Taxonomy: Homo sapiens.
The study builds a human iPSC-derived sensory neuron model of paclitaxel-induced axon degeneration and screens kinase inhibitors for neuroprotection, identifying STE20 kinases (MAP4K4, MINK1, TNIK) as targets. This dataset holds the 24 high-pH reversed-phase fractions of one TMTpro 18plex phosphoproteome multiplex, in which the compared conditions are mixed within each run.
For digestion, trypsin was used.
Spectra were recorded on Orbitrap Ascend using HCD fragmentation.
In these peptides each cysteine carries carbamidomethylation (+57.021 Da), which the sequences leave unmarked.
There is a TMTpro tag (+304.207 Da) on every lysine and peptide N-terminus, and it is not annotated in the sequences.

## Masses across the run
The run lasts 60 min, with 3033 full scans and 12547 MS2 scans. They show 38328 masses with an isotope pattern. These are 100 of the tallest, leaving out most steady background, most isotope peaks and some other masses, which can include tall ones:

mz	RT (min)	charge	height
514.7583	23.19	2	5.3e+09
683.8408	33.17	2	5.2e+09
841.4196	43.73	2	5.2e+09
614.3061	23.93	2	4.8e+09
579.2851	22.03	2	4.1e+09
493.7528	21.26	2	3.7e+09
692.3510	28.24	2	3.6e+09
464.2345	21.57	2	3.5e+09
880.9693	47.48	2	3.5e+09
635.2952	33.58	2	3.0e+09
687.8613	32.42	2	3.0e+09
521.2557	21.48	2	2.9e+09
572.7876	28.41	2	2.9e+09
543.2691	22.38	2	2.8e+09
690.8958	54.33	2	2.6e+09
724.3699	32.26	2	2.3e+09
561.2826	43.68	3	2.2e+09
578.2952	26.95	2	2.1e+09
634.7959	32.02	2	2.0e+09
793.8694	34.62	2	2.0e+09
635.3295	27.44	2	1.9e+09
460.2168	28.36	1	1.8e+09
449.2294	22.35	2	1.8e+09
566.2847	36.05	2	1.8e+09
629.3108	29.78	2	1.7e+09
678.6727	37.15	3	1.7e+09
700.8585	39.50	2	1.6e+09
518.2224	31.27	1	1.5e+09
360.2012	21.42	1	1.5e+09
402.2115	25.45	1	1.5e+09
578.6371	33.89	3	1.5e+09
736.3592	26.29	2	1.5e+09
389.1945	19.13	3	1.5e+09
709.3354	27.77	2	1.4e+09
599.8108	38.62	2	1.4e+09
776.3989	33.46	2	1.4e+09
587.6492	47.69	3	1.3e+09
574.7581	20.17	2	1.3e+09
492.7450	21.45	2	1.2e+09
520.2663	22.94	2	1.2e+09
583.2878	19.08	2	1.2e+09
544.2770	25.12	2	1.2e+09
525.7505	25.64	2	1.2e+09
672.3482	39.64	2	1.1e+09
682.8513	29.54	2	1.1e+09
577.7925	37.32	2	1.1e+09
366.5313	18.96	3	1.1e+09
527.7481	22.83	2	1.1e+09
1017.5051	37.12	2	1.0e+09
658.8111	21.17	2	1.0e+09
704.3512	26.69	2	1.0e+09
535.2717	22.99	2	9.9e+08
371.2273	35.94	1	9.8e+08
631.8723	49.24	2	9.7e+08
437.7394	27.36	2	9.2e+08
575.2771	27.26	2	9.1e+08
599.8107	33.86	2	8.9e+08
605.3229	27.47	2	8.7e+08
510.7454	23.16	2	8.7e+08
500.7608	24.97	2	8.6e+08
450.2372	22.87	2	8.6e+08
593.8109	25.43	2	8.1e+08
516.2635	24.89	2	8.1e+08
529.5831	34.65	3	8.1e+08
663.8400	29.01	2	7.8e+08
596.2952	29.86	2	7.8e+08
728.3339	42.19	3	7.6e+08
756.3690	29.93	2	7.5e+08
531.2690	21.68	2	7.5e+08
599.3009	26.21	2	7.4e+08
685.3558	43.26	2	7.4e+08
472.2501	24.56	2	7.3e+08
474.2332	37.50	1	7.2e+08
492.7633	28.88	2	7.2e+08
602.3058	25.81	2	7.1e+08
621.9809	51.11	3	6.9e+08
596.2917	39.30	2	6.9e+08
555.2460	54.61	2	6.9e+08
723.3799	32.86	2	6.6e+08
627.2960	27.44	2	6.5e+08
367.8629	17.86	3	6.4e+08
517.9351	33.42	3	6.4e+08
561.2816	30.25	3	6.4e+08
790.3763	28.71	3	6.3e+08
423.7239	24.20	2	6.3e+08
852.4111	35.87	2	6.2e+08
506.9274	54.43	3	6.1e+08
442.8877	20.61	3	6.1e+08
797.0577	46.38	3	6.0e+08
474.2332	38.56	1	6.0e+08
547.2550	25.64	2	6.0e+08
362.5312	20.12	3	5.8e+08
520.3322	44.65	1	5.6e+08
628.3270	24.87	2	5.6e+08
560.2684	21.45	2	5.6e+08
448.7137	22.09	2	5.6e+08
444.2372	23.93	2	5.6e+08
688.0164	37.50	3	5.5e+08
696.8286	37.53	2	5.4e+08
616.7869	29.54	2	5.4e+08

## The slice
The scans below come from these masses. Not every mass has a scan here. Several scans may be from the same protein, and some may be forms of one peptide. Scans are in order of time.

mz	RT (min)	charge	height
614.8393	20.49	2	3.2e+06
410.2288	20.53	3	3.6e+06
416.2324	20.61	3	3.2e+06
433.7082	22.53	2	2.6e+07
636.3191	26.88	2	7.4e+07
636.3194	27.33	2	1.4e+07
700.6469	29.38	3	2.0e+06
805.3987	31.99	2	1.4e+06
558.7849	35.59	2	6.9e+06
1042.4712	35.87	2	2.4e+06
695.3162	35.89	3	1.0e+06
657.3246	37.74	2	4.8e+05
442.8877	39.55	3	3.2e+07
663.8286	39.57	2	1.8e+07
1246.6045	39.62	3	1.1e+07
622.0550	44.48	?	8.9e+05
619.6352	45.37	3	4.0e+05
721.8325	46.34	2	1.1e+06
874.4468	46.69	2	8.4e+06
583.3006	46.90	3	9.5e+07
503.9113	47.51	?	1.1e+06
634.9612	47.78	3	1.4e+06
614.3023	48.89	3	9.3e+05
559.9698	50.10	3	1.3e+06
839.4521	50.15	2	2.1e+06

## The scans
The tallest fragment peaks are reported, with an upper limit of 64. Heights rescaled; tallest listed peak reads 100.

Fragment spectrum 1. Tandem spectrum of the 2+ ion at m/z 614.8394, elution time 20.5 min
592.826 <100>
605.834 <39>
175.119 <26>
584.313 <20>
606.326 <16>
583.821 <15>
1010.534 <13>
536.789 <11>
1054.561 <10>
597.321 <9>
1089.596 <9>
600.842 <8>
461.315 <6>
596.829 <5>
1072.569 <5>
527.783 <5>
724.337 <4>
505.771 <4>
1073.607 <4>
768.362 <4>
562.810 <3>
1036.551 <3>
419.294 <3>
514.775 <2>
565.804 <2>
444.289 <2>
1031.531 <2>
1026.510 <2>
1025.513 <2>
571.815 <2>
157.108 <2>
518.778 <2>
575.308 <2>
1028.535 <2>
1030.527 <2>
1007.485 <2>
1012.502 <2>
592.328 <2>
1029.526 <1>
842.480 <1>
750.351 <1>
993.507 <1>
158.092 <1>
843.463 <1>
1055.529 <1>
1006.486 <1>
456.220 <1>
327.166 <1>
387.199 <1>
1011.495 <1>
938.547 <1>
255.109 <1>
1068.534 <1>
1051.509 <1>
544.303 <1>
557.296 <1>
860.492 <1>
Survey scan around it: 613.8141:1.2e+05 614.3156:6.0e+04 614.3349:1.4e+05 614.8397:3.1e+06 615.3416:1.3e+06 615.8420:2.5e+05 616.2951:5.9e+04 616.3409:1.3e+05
Likeliest peptide: unassigned

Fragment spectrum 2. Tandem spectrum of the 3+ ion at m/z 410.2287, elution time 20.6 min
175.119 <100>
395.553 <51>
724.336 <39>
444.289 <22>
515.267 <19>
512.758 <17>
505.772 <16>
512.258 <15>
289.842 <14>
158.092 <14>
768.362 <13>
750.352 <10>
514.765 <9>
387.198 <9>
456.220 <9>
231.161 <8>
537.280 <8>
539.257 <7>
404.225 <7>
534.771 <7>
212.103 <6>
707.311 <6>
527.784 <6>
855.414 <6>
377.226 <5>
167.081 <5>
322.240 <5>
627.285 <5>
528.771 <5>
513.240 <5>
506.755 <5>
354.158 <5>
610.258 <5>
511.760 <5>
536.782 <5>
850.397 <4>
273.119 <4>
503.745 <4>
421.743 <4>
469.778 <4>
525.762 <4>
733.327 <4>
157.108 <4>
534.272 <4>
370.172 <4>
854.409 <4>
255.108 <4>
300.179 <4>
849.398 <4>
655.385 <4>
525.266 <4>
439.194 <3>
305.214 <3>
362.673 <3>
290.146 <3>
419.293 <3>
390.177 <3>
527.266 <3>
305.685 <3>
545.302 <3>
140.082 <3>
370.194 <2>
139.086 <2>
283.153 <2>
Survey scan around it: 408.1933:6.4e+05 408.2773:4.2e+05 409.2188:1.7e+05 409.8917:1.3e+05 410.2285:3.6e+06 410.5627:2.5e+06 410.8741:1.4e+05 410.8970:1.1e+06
Likeliest peptide: RPNTS[Dehydrated]PDR - 0.90
Peak assignments:
157.108,y1-H2O
158.092,y1-NH3
175.119,y1
231.161,b1(2+)
273.119,y2-NH3
290.146,y2
305.214,intact tag
370.172,y3-NH3
387.198,y3
404.225,prec-H2O(3+)
421.743,b5(2+)
439.194,y4-NH3
456.220,y4
527.784,b7(2+)
539.257,y5-H2O
655.385,b3-NH3
750.352,y7-H2O
768.362,y7

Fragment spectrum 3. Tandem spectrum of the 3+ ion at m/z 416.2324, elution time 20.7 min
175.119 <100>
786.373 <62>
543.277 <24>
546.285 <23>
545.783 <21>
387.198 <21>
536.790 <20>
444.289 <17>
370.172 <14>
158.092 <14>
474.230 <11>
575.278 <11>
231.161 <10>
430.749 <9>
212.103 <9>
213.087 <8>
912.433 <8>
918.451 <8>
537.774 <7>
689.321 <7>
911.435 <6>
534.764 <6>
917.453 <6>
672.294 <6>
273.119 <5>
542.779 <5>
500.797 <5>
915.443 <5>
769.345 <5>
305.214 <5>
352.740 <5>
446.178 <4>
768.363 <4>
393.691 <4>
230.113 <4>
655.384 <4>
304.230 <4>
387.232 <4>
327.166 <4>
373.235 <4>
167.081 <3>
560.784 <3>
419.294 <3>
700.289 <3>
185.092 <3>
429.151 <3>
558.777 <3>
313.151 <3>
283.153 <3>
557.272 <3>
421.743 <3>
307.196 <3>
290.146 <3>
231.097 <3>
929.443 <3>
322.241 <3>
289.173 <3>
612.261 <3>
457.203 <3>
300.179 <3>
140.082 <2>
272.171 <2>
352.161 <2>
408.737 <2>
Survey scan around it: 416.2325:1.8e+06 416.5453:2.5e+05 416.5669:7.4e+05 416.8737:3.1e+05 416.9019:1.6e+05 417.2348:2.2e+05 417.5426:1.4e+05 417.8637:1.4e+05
Compared with scan 2, the neutral mass is about 18.01 Da heavier. Recurring here: scan 2's b1(2+), y1, y2 and y3. Moved by the same mass, divided by the ion's charge: scan 2's b5(2+) to 430.749, b7(2+) to 536.790, y4 to 474.230, y7 to 786.373.
Likeliest peptide: RPNTSPDR - 0.99
Peak assignments:
158.092,y1-NH3
167.081,int(SP-H2O)
175.119,y1
185.092,int(SP)
212.103,int(PN)
213.087,int(PD)
231.161,b1(2+)
273.119,y2-NH3
290.146,y2
305.214,intact tag
313.151,int(PNT)
370.172,y3-NH3
387.198,y3
387.232,b4(2+)
393.691,y7(2+)
421.743,b5-H2O(2+)
430.749,b5(2+)
457.203,y4-NH3
474.230,y4
536.790,b7(2+)
557.272,y5-H2O
575.278,y5
612.261,int(PNTSPD)
655.384,b3-NH3
672.294,y6-NH3
689.321,y6
768.363,y7-H2O
769.345,y7-NH3
786.373,y7

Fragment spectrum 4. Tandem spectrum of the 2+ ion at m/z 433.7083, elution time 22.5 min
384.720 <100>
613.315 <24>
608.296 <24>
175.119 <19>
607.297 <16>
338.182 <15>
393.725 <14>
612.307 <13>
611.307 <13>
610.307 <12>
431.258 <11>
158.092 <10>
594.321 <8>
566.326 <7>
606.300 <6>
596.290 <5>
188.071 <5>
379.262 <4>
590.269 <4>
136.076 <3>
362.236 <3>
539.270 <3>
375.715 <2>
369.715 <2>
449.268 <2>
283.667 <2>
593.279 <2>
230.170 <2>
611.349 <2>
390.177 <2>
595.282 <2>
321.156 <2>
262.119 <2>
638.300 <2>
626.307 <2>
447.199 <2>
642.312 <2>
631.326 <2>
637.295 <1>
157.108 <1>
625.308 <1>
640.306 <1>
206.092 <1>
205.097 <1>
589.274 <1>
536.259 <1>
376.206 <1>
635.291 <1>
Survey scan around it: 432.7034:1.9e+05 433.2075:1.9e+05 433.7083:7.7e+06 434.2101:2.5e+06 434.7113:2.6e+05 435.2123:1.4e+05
Likeliest peptide: not identified

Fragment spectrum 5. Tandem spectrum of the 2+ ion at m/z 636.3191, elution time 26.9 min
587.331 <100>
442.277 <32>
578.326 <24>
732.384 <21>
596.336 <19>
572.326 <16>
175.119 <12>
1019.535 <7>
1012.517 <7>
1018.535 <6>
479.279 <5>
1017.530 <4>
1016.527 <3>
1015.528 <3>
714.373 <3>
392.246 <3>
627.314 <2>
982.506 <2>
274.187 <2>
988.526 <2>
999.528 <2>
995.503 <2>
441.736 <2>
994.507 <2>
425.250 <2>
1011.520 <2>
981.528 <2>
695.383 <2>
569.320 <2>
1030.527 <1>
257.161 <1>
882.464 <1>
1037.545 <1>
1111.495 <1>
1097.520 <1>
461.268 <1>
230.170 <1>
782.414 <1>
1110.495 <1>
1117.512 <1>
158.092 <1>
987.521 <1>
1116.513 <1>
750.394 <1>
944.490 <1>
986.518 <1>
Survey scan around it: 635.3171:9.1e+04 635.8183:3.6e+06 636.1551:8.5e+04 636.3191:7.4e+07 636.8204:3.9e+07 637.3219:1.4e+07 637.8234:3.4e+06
Likeliest peptide: SSPSS[Phospho]PAVR - 0.90; alternatively SSPS[Phospho]SPAVR - 0.10
The doubt is over which residue is modified.
Peak assignments for the leading candidate:
158.092,y1-NH3
175.119,y1
257.161,y2-NH3
274.187,y2
392.246,b1
425.250,y4-NH3
442.277,y4
461.268,b2-H2O
479.279,b2
587.331,prec-H3PO4(2+)
627.314,prec-H2O(2+)
695.383,y7-H3PO4
732.384,b5-H3PO4
782.414,y8-H3PO4
1097.520,b8

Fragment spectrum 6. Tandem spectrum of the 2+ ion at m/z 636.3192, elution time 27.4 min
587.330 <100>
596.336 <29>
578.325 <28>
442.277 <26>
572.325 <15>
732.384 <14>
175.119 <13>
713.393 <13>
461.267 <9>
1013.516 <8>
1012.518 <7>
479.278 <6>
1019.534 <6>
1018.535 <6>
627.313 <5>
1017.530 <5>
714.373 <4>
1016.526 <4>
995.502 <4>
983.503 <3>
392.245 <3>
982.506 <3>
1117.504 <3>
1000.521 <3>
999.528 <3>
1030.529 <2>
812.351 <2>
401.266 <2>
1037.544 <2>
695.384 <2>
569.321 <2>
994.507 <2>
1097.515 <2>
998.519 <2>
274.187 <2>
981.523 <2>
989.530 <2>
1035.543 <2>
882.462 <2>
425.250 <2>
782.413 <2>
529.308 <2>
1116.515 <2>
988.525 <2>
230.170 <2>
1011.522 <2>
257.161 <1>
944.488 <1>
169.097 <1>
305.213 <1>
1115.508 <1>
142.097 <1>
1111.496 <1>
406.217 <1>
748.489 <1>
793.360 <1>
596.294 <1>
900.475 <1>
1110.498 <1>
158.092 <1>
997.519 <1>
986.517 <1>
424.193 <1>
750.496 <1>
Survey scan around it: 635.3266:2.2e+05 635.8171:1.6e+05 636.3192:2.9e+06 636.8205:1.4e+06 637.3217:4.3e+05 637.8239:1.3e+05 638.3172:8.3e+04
Likeliest peptide: SS[Phospho]PSSPAVR - 0.40; alternatively SSPS[Phospho]SPAVR - 0.30; alternatively SSPSS[Phospho]PAVR - 0.25
The doubt is over which residue is modified.
Peak assignments for the leading candidate:
158.092,y1-NH3
169.097,int(PA)
175.119,y1
257.161,y2-NH3
274.187,y2
305.213,intact tag
392.245,b1
425.250,y4-NH3
442.277,y4
461.267,b2-H3PO4
529.308,y5
587.330,prec-H3PO4(2+)
627.313,prec-H2O(2+)
695.384,y7-H2O
713.393,y7
732.384,b5-H3PO4
782.413,y8-H3PO4
812.351,b5-H2O
900.475,b7-H3PO4
1097.515,b8

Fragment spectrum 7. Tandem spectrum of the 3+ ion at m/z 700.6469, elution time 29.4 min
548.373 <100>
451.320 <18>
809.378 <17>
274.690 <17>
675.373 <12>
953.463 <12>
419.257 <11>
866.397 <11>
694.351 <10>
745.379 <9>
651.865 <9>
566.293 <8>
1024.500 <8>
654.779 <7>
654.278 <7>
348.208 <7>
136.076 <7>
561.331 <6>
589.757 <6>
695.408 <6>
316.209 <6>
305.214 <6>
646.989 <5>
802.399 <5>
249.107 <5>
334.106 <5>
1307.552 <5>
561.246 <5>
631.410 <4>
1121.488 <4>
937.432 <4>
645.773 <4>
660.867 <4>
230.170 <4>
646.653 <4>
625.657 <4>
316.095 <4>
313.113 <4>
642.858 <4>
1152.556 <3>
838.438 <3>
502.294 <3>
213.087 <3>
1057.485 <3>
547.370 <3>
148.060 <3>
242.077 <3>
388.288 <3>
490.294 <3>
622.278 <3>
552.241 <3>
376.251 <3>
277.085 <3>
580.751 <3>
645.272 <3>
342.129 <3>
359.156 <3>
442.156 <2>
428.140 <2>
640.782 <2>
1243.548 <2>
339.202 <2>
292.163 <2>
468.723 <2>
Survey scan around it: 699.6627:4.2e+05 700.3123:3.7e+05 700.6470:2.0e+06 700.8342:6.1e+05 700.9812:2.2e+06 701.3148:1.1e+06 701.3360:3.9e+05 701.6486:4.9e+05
Likeliest peptide: NM[Oxidation]QDGAS[Phospho]DGEM[Oxidation]PK - 0.99
Peak assignments:
274.690,y2(2+)
277.085,int(EM[Oxidation])
305.214,intact tag
316.095,int(GEM[Oxidation]-H2O)
316.209,y3-CH4SO(2+)
334.106,int(GEM[Oxidation])
348.208,y3(2+)
419.257,b1
451.320,y1
502.294,b2-CH4SO
548.373,y2
566.293,b2
631.410,y3-CH4SO
694.351,b3
695.408,y3
745.379,b4-CH4SO
802.399,b5-CH4SO
809.378,b4
866.397,b5
937.432,b6
1121.488,b8-H3PO4
1307.552,b10-H3PO4

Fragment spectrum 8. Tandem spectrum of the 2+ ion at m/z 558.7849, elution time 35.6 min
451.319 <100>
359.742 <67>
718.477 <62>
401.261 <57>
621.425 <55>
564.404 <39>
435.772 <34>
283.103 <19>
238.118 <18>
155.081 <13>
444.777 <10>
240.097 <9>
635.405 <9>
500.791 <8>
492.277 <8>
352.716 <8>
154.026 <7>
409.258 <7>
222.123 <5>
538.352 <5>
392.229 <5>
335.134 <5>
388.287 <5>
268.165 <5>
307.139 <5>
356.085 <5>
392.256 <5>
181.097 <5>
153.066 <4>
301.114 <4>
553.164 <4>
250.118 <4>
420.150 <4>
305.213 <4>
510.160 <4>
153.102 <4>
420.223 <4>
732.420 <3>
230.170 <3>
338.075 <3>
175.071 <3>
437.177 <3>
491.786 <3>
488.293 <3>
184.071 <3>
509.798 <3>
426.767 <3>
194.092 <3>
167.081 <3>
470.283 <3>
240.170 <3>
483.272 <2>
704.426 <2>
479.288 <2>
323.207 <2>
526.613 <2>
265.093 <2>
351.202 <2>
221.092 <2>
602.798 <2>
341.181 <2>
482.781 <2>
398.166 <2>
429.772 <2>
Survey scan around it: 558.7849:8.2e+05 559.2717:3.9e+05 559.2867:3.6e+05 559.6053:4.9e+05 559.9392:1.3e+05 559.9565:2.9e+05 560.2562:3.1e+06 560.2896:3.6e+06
Likeliest peptide: no confident match

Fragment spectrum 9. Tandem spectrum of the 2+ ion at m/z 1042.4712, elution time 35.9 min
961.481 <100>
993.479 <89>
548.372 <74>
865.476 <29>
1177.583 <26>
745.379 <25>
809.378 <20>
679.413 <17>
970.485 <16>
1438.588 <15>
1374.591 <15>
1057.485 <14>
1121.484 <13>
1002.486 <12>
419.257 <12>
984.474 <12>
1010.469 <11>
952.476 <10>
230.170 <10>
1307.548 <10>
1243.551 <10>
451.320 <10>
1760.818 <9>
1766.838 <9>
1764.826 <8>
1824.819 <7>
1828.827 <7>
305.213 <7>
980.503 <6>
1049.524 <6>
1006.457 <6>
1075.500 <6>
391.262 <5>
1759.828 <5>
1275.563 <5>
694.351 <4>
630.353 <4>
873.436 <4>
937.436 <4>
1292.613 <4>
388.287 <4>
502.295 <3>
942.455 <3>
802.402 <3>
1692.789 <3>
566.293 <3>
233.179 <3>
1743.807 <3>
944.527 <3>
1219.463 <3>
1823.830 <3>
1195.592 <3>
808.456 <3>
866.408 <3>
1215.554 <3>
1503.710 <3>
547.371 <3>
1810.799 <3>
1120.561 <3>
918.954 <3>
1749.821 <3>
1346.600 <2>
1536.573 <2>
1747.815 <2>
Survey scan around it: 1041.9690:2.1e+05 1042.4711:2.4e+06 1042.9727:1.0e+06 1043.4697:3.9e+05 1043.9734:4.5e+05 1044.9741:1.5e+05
Against scan 7, the neutral mass is about 15.99 Da lighter. The peaks in common include scan 7's b1, b2, b3, b4, b6, y1 and y2. Moved by the same mass: that scan's y3 to 679.413.
Likeliest peptide: NM[Oxidation]QDGAS[Phospho]DGEMPK - 0.99
Peak assignments:
305.213,intact tag
391.262,a1
419.257,b1
451.320,y1
502.295,b2-CH4SO
548.372,y2
566.293,b2
630.353,b3-CH4SO
679.413,y3
694.351,b3
745.379,b4-CH4SO
802.402,b5-CH4SO
808.456,y4
809.378,b4
865.476,y5
873.436,b6-CH4SO
937.436,b6
980.503,y6
993.479,prec-H3PO4(2+)
1006.457,b7-H3PO4
1010.469,prec-CH4SO(2+)
1049.524,y7-H3PO4
1120.561,y8-H3PO4
1121.484,b8-H3PO4
1177.583,y9-H3PO4
1219.463,b8
1275.563,y9
1292.613,y10-H3PO4
1307.548,b10-H3PO4
1438.588,b11-H3PO4
1536.573,b11

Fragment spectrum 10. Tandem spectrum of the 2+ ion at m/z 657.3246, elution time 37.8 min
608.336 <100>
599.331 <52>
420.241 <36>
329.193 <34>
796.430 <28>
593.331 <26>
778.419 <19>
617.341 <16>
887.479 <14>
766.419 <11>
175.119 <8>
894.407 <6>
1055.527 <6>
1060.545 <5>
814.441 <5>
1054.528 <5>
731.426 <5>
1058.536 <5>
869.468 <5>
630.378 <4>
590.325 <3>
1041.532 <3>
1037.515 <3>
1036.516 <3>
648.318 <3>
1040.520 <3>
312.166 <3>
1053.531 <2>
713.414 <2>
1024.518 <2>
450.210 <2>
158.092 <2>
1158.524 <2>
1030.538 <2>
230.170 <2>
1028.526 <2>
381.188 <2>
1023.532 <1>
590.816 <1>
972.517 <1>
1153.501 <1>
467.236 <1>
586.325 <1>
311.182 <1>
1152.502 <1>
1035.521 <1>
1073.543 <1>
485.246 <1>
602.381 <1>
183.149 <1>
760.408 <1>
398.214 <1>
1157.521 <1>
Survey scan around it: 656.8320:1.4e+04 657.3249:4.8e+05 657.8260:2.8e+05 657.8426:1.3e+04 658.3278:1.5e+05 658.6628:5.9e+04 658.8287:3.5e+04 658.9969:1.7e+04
Likeliest peptide: DPLTSS[Phospho]PGR - 0.95
Peak assignments:
158.092,y1-NH3
175.119,y1
311.182,y3-H2O
312.166,y3-NH3
329.193,y3
398.214,y4-H3PO4
420.241,b1
485.246,y5-H3PO4
602.381,a3
608.336,prec-H3PO4(2+)
630.378,b3
648.318,prec-H2O(2+)
713.414,b4-H2O
731.426,b4
796.430,y8-H3PO4
887.479,b6-H3PO4
894.407,y8

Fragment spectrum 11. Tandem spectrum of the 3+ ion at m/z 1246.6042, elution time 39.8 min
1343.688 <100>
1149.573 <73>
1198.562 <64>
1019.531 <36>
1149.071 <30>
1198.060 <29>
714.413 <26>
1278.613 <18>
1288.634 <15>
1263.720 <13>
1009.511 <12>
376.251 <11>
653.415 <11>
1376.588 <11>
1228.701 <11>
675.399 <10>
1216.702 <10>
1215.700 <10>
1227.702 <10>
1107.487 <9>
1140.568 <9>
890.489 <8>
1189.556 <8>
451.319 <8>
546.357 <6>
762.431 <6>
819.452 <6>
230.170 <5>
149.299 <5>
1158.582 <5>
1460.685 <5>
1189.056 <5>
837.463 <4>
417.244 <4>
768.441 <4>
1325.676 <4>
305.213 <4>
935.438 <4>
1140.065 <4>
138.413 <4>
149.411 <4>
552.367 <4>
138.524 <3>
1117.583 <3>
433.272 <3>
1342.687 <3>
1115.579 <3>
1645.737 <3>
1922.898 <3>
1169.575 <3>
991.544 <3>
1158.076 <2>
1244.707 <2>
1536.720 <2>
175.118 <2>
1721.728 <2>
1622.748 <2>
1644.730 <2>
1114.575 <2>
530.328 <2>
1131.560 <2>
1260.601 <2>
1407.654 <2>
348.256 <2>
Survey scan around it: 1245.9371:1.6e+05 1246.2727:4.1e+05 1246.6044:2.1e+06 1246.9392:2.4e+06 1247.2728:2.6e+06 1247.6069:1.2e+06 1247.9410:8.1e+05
Likeliest peptide: not identified

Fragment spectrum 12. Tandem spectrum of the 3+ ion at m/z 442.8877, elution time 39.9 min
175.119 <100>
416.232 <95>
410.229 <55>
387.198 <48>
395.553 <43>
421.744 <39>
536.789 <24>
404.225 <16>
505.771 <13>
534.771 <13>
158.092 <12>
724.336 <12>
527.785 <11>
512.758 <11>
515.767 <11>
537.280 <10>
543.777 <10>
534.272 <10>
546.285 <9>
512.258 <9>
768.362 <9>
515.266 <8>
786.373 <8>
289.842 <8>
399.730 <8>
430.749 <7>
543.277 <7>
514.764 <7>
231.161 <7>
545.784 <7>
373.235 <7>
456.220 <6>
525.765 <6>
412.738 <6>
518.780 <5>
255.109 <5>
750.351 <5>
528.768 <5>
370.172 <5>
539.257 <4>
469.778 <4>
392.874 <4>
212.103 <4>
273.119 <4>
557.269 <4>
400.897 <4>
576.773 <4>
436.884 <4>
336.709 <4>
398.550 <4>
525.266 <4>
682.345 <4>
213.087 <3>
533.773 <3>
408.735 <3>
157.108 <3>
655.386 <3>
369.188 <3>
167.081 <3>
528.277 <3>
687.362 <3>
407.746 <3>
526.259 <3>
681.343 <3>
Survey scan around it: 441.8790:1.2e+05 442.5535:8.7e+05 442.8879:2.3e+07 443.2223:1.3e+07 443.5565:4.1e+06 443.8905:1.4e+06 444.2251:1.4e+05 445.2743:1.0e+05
Compared with scan 3, the neutral mass is about 79.97 Da heavier. The peaks in common include scan 3's b1(2+), y1 and y3. Moved by the same mass, divided by the ion's charge: scan 3's b7(2+) to 576.773.
Likeliest peptide: RPNTS[Phospho]PDR - 0.98
Peak assignments:
157.108,y1-H2O
158.092,y1-NH3
175.119,y1
212.103,int(PN)
213.087,int(PD)
231.161,b1(2+)
273.119,y2-NH3
336.709,b3(2+)
369.188,y3-H2O
370.172,y3-NH3
387.198,y3
410.229,prec-H3PO4(3+)
421.744,b5-H3PO4(2+)
436.884,prec-H2O(3+)
456.220,y4-H3PO4
527.785,b7-H3PO4(2+)
557.269,y5-H3PO4
576.773,b7(2+)
655.386,b3-NH3
768.362,y7-H3PO4

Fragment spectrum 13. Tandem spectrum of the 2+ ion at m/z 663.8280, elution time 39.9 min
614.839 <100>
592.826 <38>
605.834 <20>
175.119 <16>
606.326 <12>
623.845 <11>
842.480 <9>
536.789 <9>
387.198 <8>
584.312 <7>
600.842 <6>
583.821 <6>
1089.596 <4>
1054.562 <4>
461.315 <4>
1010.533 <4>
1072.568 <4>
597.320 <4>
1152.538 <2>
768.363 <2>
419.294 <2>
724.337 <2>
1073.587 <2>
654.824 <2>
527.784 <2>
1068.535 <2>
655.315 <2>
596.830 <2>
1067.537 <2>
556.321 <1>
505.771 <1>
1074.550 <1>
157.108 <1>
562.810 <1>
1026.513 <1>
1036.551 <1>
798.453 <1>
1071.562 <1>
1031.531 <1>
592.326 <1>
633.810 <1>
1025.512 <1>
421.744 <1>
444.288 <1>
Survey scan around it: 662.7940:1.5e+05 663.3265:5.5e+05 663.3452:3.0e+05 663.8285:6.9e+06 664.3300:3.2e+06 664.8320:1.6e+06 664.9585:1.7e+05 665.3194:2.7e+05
Likeliest peptide: RPNTS[Phospho]PDR - 0.85; alternatively RPNT[Phospho]SPDR - 0.05
The doubt is over which residue is modified.
Peak assignments for the leading candidate:
157.108,y1-H2O
175.119,y1
387.198,y3
421.744,b5-H3PO4(2+)
461.315,b1
527.784,b7-H3PO4(2+)
614.839,prec-H3PO4(2+)
654.824,prec-H2O(2+)
655.315,prec-NH3(2+)
768.363,y7-H3PO4
842.480,b5-H3PO4
1054.562,b7-H3PO4
1152.538,b7

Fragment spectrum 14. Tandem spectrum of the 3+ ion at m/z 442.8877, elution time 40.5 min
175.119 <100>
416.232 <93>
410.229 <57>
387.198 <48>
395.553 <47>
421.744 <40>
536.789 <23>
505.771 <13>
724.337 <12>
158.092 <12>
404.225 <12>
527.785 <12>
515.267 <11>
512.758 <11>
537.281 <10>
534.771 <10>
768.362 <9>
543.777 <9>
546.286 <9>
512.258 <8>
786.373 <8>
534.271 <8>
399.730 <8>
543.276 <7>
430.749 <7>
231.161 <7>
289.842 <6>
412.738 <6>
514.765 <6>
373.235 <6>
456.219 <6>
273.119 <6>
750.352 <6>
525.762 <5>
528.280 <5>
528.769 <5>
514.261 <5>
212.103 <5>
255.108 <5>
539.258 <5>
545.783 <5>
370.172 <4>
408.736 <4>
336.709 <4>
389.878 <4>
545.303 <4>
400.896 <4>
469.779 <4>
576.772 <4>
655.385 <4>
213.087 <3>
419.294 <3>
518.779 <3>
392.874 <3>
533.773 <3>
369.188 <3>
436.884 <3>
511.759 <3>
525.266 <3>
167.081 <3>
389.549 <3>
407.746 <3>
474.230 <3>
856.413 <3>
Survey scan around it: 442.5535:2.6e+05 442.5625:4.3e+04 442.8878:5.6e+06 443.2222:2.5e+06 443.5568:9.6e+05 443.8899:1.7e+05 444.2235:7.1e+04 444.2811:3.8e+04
The same precursor as scan 12. The peaks in common include scan 12's b1(2+), b3(2+), b7(2+), y1 and y3.
Likeliest peptide: RPNTS[Phospho]PDR - 0.90; alternatively RPNT[Phospho]SPDR - 0.10
The doubt is over which residue is modified.
Peak assignments for the leading candidate:
158.092,y1-NH3
175.119,y1
212.103,int(PN)
213.087,int(PD)
231.161,b1(2+)
273.119,y2-NH3
336.709,b3(2+)
369.188,y3-H2O
370.172,y3-NH3
387.198,y3
410.229,prec-H3PO4(3+)
421.744,b5-H3PO4(2+)
436.884,prec-H2O(3+)
456.219,y4-H3PO4
527.785,b7-H3PO4(2+)
576.772,b7(2+)
655.385,b3-NH3
768.362,y7-H3PO4

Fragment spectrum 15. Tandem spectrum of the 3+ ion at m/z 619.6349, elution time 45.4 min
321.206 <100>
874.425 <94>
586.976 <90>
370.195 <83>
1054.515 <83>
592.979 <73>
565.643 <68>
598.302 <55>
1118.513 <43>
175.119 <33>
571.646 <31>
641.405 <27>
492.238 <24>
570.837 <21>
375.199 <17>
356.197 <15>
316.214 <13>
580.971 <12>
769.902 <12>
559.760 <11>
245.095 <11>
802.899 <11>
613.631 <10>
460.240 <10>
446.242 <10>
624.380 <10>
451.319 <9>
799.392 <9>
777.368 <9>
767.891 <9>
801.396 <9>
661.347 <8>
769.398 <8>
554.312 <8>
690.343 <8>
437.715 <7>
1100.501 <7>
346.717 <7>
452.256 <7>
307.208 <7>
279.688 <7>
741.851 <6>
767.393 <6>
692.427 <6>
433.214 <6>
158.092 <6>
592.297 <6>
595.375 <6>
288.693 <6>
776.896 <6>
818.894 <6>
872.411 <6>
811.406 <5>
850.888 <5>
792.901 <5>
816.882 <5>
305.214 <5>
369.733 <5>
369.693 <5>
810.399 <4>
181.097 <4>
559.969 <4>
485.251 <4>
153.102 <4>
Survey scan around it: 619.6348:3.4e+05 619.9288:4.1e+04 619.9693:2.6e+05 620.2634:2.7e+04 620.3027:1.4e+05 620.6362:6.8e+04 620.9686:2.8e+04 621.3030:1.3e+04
Likeliest peptide: PRT[Phospho]PM[Oxidation]PSSVEAER - 0.99
Peak assignments:
158.092,y1-NH3
175.119,y1
245.095,int(PM[Oxidation])
279.688,b2(2+)
305.214,intact tag
321.206,b3-H3PO4(2+)
369.733,b4-H3PO4(2+)
370.195,b3(2+)
375.199,y3
437.715,y8(2+)
492.238,b5(2+)
559.760,y10(2+)
586.976,prec-H3PO4(3+)
598.302,prec-CH4SO(3+)
613.631,prec-H2O(3+)
641.405,b3-H3PO4
690.343,y6
741.851,b10(2+)
777.368,y7
792.901,b12-H3PO4(2+)
874.425,y8
1054.515,y10-CH4SO
1100.501,y10-H2O
1118.513,y10

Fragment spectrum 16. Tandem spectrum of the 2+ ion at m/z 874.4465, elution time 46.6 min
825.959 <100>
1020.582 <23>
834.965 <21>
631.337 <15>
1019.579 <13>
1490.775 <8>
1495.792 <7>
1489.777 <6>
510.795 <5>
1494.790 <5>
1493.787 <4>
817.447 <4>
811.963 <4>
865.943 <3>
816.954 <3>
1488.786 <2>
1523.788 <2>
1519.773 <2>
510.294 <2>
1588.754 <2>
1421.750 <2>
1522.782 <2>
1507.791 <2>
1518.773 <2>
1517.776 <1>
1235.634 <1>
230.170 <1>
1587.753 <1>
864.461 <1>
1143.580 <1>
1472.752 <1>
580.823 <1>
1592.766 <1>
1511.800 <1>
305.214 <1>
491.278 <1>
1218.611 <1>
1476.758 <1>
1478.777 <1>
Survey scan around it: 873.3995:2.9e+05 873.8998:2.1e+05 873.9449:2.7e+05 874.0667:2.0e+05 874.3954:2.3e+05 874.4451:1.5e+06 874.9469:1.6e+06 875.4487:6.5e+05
Likeliest peptide: GEGT[Phospho]PREEGK - 0.60
Peak assignments:
305.214,intact tag
491.278,b2
510.294,y6(2+)
631.337,b4-H3PO4
865.943,prec-NH3(2+)
1019.579,y6

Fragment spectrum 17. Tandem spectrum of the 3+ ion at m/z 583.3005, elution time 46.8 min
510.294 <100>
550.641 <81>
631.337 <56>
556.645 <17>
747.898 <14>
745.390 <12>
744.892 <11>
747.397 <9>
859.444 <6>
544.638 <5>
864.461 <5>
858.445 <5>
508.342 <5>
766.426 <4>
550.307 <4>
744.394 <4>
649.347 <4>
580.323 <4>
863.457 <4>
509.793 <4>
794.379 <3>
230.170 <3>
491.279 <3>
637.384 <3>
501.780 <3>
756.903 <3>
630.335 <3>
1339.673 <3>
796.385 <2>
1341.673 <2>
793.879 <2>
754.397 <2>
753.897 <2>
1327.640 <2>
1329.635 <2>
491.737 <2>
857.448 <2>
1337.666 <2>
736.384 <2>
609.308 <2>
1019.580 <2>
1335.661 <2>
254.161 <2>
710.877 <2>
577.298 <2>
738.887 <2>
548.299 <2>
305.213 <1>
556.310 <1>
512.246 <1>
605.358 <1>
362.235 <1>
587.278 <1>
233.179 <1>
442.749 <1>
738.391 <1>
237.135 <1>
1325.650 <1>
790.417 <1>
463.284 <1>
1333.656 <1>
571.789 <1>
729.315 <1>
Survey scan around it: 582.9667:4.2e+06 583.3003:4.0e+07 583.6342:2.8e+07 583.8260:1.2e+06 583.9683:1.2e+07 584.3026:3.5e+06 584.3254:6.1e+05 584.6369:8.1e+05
Likeliest peptide: GEGT[Phospho]PREEGK - 0.99
Peak assignments:
254.161,int(PR)
305.213,intact tag
362.235,b1
442.749,b6-H3PO4(2+)
463.284,a2
491.279,b2
491.737,b6(2+)
501.780,y6-NH3(2+)
508.342,y2
510.294,y6(2+)
512.246,int(PREE)
548.299,b3
550.641,prec-H3PO4(3+)
571.789,b8-H3PO4(2+)
577.298,prec-H2O(3+)
580.323,y8-H3PO4(2+)
631.337,b4-H3PO4
637.384,y3
729.315,b4
766.426,y4
1019.580,y6

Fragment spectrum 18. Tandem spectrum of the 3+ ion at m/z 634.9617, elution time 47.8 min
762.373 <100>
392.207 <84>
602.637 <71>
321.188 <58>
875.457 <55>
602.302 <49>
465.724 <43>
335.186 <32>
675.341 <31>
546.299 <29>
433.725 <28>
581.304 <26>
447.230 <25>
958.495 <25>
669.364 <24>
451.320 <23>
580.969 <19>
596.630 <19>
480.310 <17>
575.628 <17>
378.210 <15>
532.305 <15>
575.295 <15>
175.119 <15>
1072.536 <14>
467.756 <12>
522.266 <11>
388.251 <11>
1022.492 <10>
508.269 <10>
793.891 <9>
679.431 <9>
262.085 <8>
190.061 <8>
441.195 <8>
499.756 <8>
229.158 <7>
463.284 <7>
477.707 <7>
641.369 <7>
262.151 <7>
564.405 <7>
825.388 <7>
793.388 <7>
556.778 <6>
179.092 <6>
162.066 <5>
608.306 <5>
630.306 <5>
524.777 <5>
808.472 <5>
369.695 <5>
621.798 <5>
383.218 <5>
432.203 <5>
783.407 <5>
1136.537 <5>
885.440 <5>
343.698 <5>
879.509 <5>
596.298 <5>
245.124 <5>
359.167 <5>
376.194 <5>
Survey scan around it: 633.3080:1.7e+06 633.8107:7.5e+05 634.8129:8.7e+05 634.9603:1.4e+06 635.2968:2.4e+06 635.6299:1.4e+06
Likeliest peptide: TGS[Phospho]HNM[Oxidation]LSEVANSR - 0.85; alternatively T[Phospho]GSHNM[Oxidation]LSEVANSR - 0.15
The doubt is over which residue is modified.
Peak assignments for the leading candidate:
175.119,y1
245.124,y2-NH3
262.085,int(NM[Oxidation])
262.151,y2
335.186,b4-H3PO4(2+)
359.167,y3-NH3
376.194,y3
392.207,b5-H3PO4(2+)
441.195,b5(2+)
447.230,y4
463.284,b2
465.724,b6-H3PO4(2+)
522.266,b7-H3PO4(2+)
532.305,b3-H3PO4
546.299,y5
602.302,prec-H3PO4(3+)
602.637,prec-H3PO4(3+) M+1
630.306,b9-H3PO4(2+)
669.364,b4-H3PO4
675.341,y6
762.373,y7
783.407,b5-H3PO4
875.457,y8
958.495,y9-CH4SO
1022.492,y9
1072.536,y10-CH4SO
1136.537,y10

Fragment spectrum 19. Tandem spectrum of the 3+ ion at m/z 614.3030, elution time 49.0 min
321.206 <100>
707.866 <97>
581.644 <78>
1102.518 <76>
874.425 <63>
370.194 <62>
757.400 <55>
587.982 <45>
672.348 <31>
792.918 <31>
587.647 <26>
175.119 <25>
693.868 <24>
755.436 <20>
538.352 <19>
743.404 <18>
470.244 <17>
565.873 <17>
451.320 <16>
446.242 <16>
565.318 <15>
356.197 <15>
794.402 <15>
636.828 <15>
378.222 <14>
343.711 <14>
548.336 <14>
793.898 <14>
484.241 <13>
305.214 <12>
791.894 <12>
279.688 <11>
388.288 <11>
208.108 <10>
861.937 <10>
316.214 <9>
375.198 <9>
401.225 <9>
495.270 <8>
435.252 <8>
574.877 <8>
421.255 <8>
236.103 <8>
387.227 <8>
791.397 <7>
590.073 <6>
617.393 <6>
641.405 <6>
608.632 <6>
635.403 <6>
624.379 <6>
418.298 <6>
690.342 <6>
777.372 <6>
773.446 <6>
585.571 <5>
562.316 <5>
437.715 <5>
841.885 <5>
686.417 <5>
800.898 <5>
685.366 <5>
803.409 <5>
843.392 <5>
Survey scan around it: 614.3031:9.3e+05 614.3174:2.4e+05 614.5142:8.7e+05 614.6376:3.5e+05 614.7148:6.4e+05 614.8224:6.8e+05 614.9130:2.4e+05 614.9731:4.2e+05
Compared with scan 15, this peptide measures about 16.00 Da lighter. The peaks in common include scan 15's b2(2+), b3(2+), y1, y3, y6, y7, y8 and y8(2+). Shifted by that mass, divided by the ion's charge: scan 15's b5(2+) to 484.241, y10 to 1102.518.
Likeliest peptide: PRT[Phospho]PMPSSVEAER - 0.99
Peak assignments:
175.119,y1
279.688,b2(2+)
305.214,intact tag
321.206,b3-H3PO4(2+)
370.194,b3(2+)
375.198,y3
435.252,b5-H3PO4(2+)
437.715,y8(2+)
484.241,b5(2+)
581.644,prec-H3PO4(3+)
608.632,prec-NH3(3+)
641.405,b3-H3PO4
690.342,y6
777.372,y7
874.425,y8
1102.518,y10

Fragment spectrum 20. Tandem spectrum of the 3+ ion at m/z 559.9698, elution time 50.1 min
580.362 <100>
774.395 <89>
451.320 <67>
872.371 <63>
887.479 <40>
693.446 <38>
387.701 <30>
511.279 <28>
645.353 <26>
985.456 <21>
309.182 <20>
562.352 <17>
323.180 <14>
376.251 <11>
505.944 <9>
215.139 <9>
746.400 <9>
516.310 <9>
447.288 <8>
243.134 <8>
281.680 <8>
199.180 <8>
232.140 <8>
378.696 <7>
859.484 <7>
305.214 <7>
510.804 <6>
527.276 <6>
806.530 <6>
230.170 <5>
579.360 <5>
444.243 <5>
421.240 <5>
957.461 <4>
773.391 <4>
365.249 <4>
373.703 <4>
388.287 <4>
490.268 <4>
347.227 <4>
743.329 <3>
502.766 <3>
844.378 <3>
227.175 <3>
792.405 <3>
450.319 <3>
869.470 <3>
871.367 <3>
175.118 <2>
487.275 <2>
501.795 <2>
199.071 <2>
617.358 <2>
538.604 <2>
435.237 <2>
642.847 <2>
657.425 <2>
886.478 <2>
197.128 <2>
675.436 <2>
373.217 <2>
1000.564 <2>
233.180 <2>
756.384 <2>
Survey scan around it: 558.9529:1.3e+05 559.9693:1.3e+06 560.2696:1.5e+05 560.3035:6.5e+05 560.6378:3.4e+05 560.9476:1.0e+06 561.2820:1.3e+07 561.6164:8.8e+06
Likeliest peptide: AAS[Phospho]EELLEK - 0.99
Peak assignments:
199.180,int(LL-CO)
215.139,int(EL-CO)
227.175,int(LL)
243.134,int(EL)
281.680,y2-H2O(2+)
305.214,intact tag
347.227,y3(2+)
376.251,b1
447.288,b2
451.320,y1
516.310,b3-H3PO4
562.352,y2-H2O
580.362,y2
645.353,b4-H3PO4
675.436,y3-H2O
693.446,y3
743.329,b4
774.395,b5-H3PO4
806.530,y4
844.378,a5
872.371,b5
887.479,b6-H3PO4
957.461,a6
985.456,b6
1000.564,b7-H3PO4

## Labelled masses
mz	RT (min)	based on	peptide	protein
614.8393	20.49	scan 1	no label	-
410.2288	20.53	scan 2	RPNTS[Dehydrated]PDR	ZC3H18
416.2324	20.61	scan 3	RPNTSPDR	ZC3H18
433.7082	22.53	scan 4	no label	-
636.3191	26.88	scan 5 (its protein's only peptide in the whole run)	SSPSS[Phospho]PAVR (site uncertain)	TRAPPC14 (rests on one peptide)
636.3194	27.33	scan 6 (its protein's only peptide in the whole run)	SS[Phospho]PSSPAVR (site uncertain)	TRAPPC14 (rests on one peptide)
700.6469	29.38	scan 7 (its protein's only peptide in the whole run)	NM[Oxidation]QDGAS[Phospho]DGEM[Oxidation]PK	KATNAL1 (rests on one peptide)
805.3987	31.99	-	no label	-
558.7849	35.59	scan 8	no label	-
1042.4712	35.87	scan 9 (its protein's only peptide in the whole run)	NM[Oxidation]QDGAS[Phospho]DGEMPK	KATNAL1 (rests on one peptide)
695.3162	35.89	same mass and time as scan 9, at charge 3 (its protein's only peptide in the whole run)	NM[Oxidation]QDGAS[Phospho]DGEMPK	KATNAL1 (rests on one peptide)
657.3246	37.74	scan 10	DPLTSS[Phospho]PGR	MCM2
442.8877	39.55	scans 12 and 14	RPNTS[Phospho]PDR	ZC3H18
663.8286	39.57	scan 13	RPNTS[Phospho]PDR (site uncertain)	ZC3H18
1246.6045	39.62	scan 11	no label	-
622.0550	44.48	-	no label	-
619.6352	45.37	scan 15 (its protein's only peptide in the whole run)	PRT[Phospho]PM[Oxidation]PSSVEAER	NDE1 (rests on one peptide)
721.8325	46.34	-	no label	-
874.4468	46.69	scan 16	GEGT[Phospho]PREEGK (uncertain)	ZC3H18, if the peptide is right
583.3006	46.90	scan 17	GEGT[Phospho]PREEGK	ZC3H18
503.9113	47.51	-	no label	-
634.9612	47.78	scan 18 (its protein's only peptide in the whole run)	TGS[Phospho]HNM[Oxidation]LSEVANSR (site uncertain)	PPP1R12B (rests on one peptide)
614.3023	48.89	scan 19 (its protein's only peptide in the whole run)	PRT[Phospho]PMPSSVEAER	NDE1 (rests on one peptide)
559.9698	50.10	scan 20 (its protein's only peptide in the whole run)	AAS[Phospho]EELLEK	FGD6 (rests on one peptide)
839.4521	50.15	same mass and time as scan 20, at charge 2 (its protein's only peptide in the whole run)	AAS[Phospho]EELLEK	FGD6 (rests on one peptide)

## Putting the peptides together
- Scans 2, 3, 12, 13, 14 and 17: 2 peptides of Zinc finger CCCH domain-containing protein 18 (ZC3H18, Q86VM9). These scans cover residues 159-168 and 848-855 of its 953 residues. Scan 16 may belong here too.